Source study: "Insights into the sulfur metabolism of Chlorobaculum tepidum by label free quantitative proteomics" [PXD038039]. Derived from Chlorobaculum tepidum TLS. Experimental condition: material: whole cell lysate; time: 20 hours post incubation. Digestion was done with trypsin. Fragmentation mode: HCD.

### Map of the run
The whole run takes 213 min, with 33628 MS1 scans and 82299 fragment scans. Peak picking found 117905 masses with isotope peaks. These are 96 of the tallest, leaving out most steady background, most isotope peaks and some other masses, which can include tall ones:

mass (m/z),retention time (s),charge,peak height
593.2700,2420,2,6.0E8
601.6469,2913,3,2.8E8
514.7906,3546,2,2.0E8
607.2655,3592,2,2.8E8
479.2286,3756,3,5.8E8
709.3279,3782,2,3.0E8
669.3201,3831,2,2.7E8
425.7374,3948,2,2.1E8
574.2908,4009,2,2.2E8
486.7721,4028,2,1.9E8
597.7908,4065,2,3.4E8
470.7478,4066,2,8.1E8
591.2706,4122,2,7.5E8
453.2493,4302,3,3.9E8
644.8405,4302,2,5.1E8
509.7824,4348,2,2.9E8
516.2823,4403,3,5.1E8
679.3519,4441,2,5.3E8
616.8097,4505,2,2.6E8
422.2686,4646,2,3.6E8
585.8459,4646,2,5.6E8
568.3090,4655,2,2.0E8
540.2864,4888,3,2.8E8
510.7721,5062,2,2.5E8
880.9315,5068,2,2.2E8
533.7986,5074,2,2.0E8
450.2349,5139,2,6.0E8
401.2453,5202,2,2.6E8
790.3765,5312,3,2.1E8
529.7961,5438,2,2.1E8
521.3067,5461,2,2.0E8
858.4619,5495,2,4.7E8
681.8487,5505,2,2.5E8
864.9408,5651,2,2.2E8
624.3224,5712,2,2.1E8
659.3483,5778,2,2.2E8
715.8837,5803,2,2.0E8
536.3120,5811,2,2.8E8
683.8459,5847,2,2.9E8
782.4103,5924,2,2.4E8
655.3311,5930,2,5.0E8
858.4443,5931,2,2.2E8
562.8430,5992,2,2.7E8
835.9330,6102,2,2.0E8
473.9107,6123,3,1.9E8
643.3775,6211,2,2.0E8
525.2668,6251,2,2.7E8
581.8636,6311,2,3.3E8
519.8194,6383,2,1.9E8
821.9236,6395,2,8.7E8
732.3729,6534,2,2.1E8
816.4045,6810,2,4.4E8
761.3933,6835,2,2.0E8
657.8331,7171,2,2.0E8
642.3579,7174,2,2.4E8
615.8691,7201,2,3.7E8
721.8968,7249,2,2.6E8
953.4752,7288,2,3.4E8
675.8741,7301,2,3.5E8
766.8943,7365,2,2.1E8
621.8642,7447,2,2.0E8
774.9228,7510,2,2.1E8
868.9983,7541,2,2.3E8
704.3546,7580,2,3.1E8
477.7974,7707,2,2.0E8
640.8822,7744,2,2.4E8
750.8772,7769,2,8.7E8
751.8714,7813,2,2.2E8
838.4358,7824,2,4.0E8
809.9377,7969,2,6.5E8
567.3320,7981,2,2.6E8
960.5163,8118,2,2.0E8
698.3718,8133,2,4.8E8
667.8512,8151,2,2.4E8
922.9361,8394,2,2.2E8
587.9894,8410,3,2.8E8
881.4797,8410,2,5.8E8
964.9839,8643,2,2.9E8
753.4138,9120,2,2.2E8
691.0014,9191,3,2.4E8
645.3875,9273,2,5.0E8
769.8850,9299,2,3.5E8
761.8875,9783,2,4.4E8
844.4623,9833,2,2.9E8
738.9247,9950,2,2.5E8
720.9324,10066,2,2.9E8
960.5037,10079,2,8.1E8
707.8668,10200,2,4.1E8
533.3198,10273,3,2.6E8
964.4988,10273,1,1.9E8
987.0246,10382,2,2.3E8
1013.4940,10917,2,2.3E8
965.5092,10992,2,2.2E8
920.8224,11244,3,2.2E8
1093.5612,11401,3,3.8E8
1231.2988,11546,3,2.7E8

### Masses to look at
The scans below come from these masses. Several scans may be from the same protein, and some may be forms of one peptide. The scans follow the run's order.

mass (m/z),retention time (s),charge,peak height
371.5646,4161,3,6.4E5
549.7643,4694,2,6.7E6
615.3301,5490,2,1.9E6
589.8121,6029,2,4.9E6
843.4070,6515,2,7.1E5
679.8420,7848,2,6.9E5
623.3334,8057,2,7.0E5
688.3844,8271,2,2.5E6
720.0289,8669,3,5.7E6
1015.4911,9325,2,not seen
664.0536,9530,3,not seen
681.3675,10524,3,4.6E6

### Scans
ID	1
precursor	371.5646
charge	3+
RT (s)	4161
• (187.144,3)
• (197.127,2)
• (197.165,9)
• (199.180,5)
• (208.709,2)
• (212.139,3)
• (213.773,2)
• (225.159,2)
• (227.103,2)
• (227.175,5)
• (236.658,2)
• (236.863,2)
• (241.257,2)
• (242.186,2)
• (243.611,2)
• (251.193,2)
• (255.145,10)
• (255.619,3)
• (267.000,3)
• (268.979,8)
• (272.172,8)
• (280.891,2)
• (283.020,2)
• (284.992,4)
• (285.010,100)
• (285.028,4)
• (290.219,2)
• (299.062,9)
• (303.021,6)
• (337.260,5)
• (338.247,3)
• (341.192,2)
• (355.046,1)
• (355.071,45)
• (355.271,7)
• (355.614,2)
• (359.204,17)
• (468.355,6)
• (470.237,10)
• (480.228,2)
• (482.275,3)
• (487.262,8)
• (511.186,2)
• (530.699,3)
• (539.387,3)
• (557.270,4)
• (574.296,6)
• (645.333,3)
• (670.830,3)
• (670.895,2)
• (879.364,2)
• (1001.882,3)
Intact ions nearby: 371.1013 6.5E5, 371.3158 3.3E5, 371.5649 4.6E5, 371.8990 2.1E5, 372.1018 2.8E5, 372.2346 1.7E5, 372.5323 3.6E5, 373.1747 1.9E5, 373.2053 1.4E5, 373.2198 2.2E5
Interpretation: KLILASQSPR
ID confidence: high
Protein: dTTP/UTP pyrophosphatase (maf, Q8KDS1)
Ions assigned: 272.172: y2, 359.204: y3, 487.262: y4, 574.296: y5, 645.333: y6, 242.186: b2, 355.271: b3, 468.355: b4, 539.387: b5, 255.145: y2-NH3, 341.192: y3-H2O, 470.237: y4-NH3, 557.270: y5-NH3, 225.159: b2-NH3, 337.260: b3-H2O, 338.247: b3-NH3

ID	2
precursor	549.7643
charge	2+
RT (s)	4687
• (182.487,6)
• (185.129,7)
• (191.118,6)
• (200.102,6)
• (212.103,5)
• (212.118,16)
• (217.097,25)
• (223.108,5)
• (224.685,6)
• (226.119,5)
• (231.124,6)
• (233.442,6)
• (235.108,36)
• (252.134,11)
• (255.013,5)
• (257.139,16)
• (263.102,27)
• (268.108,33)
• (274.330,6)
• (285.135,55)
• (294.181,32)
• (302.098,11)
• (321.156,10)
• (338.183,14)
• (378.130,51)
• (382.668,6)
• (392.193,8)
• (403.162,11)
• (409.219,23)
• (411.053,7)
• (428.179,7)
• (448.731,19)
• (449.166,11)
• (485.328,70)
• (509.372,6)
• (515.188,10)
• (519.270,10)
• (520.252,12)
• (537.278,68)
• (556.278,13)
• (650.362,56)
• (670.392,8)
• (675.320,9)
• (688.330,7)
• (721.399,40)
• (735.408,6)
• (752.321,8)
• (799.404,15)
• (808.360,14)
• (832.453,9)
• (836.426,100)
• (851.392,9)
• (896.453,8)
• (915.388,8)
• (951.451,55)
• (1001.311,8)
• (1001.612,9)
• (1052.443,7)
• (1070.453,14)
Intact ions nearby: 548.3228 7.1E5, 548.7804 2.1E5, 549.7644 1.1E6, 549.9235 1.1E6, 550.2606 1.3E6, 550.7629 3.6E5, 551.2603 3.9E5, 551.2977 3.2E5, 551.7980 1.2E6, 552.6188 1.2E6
Interpretation: FDDAIQAYR
ID confidence: high
Protein: TPR domain protein (CT1837, Q8KBF0)
Ions assigned: 338.183: y2, 409.219: y3, 537.278: y4, 650.362: y5, 721.399: y6, 836.426: y7, 951.451: y8, 263.102: b2, 378.130: b3, 449.166: b4, 321.156: y2-NH3, 392.193: y3-NH3, 519.270: y4-H2O, 520.252: y4-NH3, 235.108: a2, 185.129: internal AI, 200.102: internal QA, 302.098: internal DDA

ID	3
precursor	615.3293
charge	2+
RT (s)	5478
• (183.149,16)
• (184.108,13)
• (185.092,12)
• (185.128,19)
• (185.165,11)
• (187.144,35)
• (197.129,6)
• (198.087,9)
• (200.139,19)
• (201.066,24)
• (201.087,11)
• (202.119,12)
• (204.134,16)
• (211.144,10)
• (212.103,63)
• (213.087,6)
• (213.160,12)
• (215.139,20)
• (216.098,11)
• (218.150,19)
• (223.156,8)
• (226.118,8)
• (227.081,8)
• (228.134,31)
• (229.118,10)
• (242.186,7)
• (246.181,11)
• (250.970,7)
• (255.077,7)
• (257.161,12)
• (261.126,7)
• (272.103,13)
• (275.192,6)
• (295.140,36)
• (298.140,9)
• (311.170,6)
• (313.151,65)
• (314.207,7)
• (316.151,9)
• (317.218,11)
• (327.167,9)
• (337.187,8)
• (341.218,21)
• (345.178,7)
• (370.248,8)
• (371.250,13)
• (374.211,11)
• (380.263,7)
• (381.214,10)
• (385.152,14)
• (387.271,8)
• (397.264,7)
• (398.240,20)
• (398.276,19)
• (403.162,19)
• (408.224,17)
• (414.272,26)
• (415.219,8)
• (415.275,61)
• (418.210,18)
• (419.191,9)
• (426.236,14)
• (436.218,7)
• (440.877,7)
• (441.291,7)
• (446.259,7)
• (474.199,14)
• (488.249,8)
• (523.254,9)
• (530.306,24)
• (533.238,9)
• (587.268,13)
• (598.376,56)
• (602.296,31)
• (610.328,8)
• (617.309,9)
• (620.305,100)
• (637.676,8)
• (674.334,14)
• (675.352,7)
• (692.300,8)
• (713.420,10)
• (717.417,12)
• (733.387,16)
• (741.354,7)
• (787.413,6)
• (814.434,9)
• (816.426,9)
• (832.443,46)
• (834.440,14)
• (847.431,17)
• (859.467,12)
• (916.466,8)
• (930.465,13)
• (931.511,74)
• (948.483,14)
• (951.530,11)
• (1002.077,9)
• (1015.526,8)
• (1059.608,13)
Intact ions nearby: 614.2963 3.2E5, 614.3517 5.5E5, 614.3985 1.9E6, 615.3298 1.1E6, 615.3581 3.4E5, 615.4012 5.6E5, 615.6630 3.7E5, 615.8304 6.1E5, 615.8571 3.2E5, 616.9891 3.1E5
Interpretation: TIVEIGPM[+15.9949]TPR
ID confidence: fairly high
Protein: dTTP/UTP pyrophosphatase (maf, Q8KDS1)
Ions assigned: 617.309: y5, 674.334: y6, 787.413: y7, 916.466: y8, 1015.526: y9, 215.139: b2, 314.207: b3, 610.328: y6-CH4SO, 951.530: y9-CH4SO, 197.129: b2-H2O, 187.144: a2

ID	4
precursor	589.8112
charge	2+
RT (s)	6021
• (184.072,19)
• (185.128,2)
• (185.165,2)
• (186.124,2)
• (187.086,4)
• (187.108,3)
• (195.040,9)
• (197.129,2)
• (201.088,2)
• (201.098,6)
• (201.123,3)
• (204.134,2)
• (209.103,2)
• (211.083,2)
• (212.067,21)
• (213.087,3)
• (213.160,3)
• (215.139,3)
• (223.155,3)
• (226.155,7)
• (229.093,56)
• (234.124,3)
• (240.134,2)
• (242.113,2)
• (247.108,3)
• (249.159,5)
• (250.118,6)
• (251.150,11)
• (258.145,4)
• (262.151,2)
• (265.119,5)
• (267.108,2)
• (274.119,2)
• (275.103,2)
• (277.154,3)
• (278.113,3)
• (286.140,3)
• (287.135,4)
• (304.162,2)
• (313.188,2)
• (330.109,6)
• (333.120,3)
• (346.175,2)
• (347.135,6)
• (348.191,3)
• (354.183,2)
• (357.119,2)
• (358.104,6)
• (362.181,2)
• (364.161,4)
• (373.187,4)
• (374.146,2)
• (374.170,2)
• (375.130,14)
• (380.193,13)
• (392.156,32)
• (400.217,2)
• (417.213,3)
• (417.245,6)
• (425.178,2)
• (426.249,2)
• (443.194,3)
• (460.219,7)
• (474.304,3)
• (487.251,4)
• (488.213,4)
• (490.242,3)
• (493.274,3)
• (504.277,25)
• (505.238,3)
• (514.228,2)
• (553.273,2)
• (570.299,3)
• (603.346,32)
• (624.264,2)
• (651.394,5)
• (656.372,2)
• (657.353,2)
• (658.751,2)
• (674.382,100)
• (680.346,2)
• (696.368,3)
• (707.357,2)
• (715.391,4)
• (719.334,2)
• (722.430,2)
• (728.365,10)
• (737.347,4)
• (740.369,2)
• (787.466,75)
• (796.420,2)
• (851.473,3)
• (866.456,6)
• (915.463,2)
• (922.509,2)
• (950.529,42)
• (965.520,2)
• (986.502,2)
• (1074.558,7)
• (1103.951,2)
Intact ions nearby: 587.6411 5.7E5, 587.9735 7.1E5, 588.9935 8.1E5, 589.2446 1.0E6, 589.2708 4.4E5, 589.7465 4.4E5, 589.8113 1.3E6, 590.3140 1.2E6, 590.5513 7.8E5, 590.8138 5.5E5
Interpretation: NNYLAVSLER
ID confidence: high
Protein: TPR domain protein (CT1837, Q8KBF0)
Ions assigned: 304.162: y2, 417.245: y3, 504.277: y4, 603.346: y5, 674.382: y6, 787.466: y7, 950.529: y8, 229.093: b2, 392.156: b3, 505.238: b4, 287.135: y2-NH3, 400.217: y3-NH3, 487.251: y4-NH3, 656.372: y6-H2O, 657.353: y6-NH3, 211.083: b2-H2O, 212.067: b2-NH3, 374.146: b3-H2O, 375.130: b3-NH3, 488.213: b4-NH3, 986.502: b9-H2O, 201.098: a2, 364.161: a3, 185.128: internal LA, 187.108: internal VS, 201.123: internal SL, 240.134: internal AVS-H2O, 249.159: internal YL-CO, 250.118: internal NY-CO, 258.145: internal AVS, 277.154: internal YL, 278.113: internal NY, 348.191: internal YLA

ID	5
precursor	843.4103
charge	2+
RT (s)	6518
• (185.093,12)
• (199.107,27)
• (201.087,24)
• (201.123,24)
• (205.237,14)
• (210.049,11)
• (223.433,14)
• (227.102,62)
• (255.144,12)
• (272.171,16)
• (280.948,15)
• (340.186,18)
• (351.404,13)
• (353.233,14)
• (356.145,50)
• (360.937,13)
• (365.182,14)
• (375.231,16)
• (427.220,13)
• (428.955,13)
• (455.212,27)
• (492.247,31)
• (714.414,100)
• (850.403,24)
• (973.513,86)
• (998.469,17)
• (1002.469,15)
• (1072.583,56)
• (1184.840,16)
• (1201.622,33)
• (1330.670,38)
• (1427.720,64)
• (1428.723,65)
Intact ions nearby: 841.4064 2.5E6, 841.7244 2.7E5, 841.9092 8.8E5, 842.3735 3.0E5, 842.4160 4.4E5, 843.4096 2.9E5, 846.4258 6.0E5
Interpretation: NGSPEEVMQPELLSR
ID confidence: high
Protein: Iron compound ABC transporter, ATP-binding protein (CT0943, Q8KDV1)
Ions assigned: 375.231: y3, 714.414: y6, 973.513: y8, 1072.583: y9, 1201.622: y10, 1330.670: y11, 1427.720: y12, 185.093: internal SP, 199.107: internal PE-CO, 201.123: internal LS, 227.102: internal PE, 340.186: internal PEL, 356.145: internal PEE, 455.212: internal PEEV, 1428.723: y12 isotope

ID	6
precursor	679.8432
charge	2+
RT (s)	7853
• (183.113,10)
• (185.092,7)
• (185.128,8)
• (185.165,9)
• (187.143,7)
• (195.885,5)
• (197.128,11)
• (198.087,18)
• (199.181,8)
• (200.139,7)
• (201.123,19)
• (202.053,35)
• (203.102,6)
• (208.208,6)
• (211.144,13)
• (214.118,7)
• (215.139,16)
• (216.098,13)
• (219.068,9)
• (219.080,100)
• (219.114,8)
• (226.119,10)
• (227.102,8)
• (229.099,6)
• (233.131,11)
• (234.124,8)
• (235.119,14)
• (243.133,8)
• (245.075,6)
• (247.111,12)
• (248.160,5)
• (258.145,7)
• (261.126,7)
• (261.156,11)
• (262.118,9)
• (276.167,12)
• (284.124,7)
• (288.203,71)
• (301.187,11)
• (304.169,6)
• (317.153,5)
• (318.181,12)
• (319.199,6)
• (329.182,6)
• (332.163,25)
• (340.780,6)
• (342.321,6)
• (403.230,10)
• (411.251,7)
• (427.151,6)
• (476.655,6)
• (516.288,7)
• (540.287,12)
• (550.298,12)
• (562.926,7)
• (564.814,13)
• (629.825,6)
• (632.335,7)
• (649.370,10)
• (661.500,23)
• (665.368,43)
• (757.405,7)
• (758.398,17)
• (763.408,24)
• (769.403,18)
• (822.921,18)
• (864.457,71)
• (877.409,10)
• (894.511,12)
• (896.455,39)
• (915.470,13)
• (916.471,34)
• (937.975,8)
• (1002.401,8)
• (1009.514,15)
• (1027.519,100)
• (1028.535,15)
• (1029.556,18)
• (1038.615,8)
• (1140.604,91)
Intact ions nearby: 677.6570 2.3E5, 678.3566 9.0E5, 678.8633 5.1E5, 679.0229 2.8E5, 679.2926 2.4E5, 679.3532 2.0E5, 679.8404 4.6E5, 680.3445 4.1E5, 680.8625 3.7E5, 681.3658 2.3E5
Interpretation: AM[+15.9949]IYTNVFDLR
ID confidence: high
Protein: Iron compound ABC transporter, ATP-binding protein (CT0943, Q8KDV1)
Ions assigned: 288.203: y2, 403.230: y3, 550.298: y4, 649.370: y5, 763.408: y6, 864.457: y7, 1027.519: y8, 1140.604: y9, 219.080: b2, 332.163: b3, 632.335: y5-NH3, 1009.514: y8-H2O, 304.169: a3, 198.087: internal TN-H2O, 214.118: internal NV, 216.098: internal TN, 233.131: internal M[+15.9949]I-CO, 261.126: internal M[+15.9949]I

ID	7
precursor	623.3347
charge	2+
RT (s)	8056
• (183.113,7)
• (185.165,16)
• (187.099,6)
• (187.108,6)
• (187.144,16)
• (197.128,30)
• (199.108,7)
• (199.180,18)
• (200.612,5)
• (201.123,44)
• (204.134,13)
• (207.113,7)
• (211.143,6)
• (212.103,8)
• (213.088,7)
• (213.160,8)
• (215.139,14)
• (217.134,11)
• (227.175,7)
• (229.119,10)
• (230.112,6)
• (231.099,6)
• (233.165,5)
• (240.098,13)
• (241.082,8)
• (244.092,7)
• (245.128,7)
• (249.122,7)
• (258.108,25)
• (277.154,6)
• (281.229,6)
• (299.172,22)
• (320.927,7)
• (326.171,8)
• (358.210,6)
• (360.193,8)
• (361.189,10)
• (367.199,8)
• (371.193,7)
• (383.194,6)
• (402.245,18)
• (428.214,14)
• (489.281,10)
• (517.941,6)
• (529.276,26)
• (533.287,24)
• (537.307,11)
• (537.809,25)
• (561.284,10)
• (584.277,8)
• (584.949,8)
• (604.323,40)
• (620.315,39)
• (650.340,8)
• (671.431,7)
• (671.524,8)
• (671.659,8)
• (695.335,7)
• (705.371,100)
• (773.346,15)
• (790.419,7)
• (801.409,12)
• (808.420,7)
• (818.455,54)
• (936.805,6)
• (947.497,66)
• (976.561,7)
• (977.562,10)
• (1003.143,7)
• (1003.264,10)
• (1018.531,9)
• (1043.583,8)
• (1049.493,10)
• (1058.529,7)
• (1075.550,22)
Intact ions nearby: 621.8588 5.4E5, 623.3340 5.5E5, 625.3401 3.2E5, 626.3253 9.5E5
Interpretation: GIQELTAMLNR
ID confidence: high
Protein: Iron compound ABC transporter, ATP-binding protein (CT0943, Q8KDV1)
Ions assigned: 402.245: y3, 533.287: y4, 604.323: y5, 705.371: y6, 818.455: y7, 947.497: y8, 1075.550: y9, 299.172: b3, 428.214: b4, 1058.529: y9-NH3, 529.276: y9-H2O^2, 371.193: internal IQE

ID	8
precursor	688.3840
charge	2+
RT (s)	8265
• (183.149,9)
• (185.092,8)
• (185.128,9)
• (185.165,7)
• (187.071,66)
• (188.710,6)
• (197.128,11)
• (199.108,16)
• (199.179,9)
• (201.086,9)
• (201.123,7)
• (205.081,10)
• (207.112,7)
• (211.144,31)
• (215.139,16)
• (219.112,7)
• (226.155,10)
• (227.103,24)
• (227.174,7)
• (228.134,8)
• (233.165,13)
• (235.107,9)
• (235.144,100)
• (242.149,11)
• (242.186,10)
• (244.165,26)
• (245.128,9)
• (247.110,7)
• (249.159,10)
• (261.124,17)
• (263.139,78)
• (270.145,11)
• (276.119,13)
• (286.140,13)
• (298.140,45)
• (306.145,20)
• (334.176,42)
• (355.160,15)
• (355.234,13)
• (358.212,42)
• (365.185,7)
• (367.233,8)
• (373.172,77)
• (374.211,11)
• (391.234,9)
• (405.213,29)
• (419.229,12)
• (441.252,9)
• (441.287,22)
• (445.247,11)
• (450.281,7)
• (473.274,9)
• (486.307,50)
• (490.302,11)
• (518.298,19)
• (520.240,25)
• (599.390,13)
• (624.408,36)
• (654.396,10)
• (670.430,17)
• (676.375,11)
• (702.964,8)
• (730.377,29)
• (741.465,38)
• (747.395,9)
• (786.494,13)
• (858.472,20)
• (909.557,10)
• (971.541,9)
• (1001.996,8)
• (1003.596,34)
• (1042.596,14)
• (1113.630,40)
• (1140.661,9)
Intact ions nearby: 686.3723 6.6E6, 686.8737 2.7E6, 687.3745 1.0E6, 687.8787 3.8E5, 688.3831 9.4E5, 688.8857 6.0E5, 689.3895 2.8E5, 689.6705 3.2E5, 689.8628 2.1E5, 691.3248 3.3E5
Interpretation: VYAALKPLFPAEG
ID confidence: high
Protein: dTTP/UTP pyrophosphatase (maf, Q8KDS1)
Ions assigned: 205.081: y2, 276.119: y3, 373.172: y4, 520.240: y5, 730.377: y7, 858.472: y8, 1042.596: y10, 1113.630: y11, 263.139: b2, 334.176: b3, 405.213: b4, 518.298: b5, 1003.596: b9, 187.071: y2-H2O, 355.160: y4-H2O, 245.128: b2-H2O, 235.144: a2, 490.302: a5, 183.149: internal PL-CO, 185.128: internal AL, 201.086: internal AE, 207.112: internal YA-CO, 211.144: internal PL, 226.155: internal KP, 235.107: internal YA, 242.186: internal LK, 298.140: internal PAE, 306.145: internal YAA, 358.212: internal PLF, 419.229: internal YAAL, 486.307: internal KPLF

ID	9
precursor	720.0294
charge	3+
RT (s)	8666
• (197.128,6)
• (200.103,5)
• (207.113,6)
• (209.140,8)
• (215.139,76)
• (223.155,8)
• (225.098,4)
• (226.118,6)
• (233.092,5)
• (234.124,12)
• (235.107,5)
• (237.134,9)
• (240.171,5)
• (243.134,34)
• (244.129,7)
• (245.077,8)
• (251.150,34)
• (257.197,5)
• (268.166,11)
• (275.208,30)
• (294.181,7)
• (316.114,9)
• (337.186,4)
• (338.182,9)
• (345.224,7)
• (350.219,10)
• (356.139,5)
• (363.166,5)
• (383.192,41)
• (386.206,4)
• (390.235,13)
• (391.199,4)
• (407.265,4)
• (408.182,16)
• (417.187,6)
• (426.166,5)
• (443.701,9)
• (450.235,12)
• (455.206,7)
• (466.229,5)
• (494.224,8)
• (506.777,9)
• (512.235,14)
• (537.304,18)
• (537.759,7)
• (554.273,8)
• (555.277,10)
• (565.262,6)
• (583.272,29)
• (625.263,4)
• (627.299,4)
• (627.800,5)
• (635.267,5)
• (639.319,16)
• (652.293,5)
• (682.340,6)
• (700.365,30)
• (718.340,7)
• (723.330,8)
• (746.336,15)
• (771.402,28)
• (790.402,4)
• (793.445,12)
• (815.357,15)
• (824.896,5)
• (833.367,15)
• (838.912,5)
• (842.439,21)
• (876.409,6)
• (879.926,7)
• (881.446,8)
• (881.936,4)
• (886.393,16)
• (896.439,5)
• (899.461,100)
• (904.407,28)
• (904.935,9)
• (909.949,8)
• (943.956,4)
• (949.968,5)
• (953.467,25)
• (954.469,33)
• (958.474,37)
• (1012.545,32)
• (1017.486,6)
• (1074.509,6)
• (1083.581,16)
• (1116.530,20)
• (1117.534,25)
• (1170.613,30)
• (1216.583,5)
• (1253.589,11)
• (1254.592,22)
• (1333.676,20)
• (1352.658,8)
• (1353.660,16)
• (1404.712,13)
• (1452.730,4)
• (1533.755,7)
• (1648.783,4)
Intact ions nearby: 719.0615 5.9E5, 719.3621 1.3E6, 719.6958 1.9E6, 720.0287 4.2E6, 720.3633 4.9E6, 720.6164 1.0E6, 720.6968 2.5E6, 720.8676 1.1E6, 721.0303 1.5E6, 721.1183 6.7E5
Interpretation: LEPGLDEAYSALGAAYFDKK
ID confidence: high
Protein: TPR domain protein (CT1837, Q8KBF0)
Ions assigned: 275.208: y2, 390.235: y3, 537.304: y4, 700.365: y5, 771.402: y6, 386.206: y6^2, 842.439: y7, 899.461: y8, 450.235: y8^2, 1012.545: y9, 506.777: y9^2, 1083.581: y10, 1170.613: y11, 1333.676: y12, 1404.712: y13, 1533.755: y14, 1648.783: y15, 824.896: y15^2, 881.446: y16^2, 909.949: y17^2, 958.474: y18^2, 639.319: y18^3, 243.134: b2, 257.197: y2-H2O, 949.968: y18-NH3^2, 215.139: a2, 200.103: internal GAA, 207.113: internal AY-CO, 235.107: internal AY, 244.129: internal DK, 245.077: internal DE, 268.166: internal PGL, 316.114: internal DEA, 363.166: internal GAAY, 383.192: internal PGLD, 391.199: internal FDK, 426.166: internal YFD, 512.235: internal PGLDE, 583.272: internal PGLDEA

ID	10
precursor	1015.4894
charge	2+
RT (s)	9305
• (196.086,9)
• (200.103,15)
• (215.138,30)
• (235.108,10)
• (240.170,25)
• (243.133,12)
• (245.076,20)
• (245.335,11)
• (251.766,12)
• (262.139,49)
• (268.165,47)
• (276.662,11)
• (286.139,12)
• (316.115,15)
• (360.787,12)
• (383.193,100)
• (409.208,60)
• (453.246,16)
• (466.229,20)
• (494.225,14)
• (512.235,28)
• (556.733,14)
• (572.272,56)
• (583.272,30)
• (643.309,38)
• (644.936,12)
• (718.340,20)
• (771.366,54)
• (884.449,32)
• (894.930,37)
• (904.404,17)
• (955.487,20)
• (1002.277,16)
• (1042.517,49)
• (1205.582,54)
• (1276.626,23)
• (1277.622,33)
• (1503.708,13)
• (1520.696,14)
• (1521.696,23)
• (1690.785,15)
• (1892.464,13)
Relative to scan 9, the neutral mass is about 128.10 Da lighter. The peaks in common include that scan's b2. Shifted by that mass: scan 9's y3 to 262.139 (y2 here), y4 to 409.208 (y3 here), y5 to 572.272 (y4 here), y6 to 643.309 (y5 here), y8 to 771.366 (y7 here).
Interpretation: LEPGLDEAYSALGAAYFDK
ID confidence: high
Protein: TPR domain protein (CT1837, Q8KBF0)
Ions assigned: 262.139: y2, 409.208: y3, 572.272: y4, 643.309: y5, 771.366: y7, 884.449: y8, 955.487: y9, 1042.517: y10, 1205.582: y11, 1276.626: y12, 1520.696: y14, 1690.785: y16, 243.133: b2, 215.138: a2, 200.103: internal GAA, 235.108: internal AY, 245.076: internal DE, 268.165: internal PGL, 286.139: internal GLD, 316.115: internal DEA, 383.193: internal PGLD, 512.235: internal PGLDE, 583.272: internal PGLDEA, 1277.622: y12 isotope, 1521.696: y14 isotope

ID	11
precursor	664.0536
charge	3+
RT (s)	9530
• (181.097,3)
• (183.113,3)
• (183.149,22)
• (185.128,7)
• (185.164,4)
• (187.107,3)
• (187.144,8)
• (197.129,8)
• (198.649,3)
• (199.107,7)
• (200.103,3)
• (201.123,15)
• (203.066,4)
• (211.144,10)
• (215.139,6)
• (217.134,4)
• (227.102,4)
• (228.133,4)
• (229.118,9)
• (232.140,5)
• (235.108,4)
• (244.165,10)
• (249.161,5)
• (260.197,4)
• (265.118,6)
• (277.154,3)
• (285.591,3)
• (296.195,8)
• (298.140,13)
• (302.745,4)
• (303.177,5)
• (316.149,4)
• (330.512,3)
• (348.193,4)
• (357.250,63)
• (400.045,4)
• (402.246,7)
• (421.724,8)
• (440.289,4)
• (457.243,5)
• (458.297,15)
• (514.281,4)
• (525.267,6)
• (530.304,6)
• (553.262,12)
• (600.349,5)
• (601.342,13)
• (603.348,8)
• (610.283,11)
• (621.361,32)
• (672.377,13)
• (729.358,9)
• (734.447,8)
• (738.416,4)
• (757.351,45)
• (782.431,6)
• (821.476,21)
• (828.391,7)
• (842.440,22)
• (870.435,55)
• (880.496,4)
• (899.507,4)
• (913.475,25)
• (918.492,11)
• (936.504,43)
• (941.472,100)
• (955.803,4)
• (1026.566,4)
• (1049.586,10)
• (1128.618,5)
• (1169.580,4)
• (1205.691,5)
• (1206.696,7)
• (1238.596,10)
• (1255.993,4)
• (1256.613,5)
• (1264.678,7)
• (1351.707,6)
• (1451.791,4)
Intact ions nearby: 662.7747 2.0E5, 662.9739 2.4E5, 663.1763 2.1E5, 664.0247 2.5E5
Interpretation: ITVLLVSHDLNLAAQVAGR
ID confidence: fairly high
Protein: Iron compound ABC transporter, ATP-binding protein (CT0943, Q8KDV1)
Ions assigned: 232.140: y2, 303.177: y3, 402.246: y4, 530.304: y5, 601.342: y6, 672.377: y7, 899.507: y9, 1264.678: y12, 1351.707: y13, 782.431: y15^2, 215.139: b2, 1205.691: b11, 603.348: b11^2, 197.129: b2-H2O, 296.195: b3-H2O, 187.144: a2, 1206.696: b11 isotope

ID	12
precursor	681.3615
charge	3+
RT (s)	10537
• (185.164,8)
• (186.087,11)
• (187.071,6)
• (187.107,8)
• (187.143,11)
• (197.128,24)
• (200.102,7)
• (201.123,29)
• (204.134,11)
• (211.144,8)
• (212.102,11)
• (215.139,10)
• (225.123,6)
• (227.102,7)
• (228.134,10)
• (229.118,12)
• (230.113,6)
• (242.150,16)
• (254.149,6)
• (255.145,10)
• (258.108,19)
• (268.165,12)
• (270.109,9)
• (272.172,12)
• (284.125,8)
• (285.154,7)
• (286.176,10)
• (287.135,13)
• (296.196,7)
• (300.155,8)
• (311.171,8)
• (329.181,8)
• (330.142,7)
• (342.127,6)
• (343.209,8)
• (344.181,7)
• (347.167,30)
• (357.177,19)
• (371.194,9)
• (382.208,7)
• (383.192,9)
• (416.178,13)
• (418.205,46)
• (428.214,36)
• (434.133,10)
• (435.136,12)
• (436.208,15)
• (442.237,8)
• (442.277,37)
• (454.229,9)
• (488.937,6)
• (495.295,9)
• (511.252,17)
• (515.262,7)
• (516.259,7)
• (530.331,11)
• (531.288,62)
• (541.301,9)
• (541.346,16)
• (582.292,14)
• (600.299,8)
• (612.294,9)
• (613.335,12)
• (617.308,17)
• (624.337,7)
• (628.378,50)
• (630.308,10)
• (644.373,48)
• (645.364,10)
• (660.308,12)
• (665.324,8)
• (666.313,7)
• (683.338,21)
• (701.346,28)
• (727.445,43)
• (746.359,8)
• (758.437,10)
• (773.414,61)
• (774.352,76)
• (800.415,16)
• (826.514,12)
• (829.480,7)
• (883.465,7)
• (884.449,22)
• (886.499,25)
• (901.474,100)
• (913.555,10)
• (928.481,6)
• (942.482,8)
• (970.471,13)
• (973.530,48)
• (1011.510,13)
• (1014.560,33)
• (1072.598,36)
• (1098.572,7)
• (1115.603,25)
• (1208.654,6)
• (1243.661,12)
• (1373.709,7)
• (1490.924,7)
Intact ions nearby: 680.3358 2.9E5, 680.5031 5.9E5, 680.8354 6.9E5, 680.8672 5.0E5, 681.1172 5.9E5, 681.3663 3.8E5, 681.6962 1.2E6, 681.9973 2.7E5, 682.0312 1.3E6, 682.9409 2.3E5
Interpretation: RDPFSGNPVVSGALDELLR
ID confidence: high
Protein: Iron compound ABC transporter, ATP-binding protein (CT0943, Q8KDV1)
Ions assigned: 530.331: y4, 645.364: y5, 758.437: y6, 829.480: y7, 886.499: y8, 973.530: y9, 1072.598: y10, 516.259: b4, 660.308: b6, 774.352: b7, 436.208: b8^2, 970.471: b9, 746.359: a7, 942.482: a9

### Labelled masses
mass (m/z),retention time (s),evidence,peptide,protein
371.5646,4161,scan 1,KLILASQSPR,maf
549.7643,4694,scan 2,FDDAIQAYR,TPR domain protein (Q8KBF0)
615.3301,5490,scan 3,TIVEIGPM[+15.9949]TPR,maf
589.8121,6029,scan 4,NNYLAVSLER,TPR domain protein (Q8KBF0)
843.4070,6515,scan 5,NGSPEEVMQPELLSR,"Iron compound ABC transporter, ATP-binding protein (Q8KDV1)"
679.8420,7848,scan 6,AM[+15.9949]IYTNVFDLR,"Iron compound ABC transporter, ATP-binding protein (Q8KDV1)"
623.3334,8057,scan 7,GIQELTAMLNR,"Iron compound ABC transporter, ATP-binding protein (Q8KDV1)"
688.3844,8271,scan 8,VYAALKPLFPAEG,maf
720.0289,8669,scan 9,LEPGLDEAYSALGAAYFDKK,TPR domain protein (Q8KBF0)
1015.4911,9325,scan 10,LEPGLDEAYSALGAAYFDK,TPR domain protein (Q8KBF0)
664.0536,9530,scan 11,ITVLLVSHDLNLAAQVAGR,"Iron compound ABC transporter, ATP-binding protein (Q8KDV1)"
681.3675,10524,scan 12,RDPFSGNPVVSGALDELLR,"Iron compound ABC transporter, ATP-binding protein (Q8KDV1)"

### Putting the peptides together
- Scans 1, 3 and 8: 3 peptides of dTTP/UTP pyrophosphatase (maf, Q8KDS1). These scans cover residues 6-15, 128-138 and 185-197 of its 197 residues.
- Scans 2, 4, 9 and 10: 4 peptides of TPR domain protein (CT1837, Q8KBF0). These scans cover residues 28-36, 41-60 and 144-153 of its 165 residues.
- Scans 5, 6, 7, 11 and 12: 5 peptides of Iron compound ABC transporter, ATP-binding protein (CT0943, Q8KDV1). These scans cover residues 130-140, 198-216, 228-242, 252-270 and 412-422 of its 429 residues.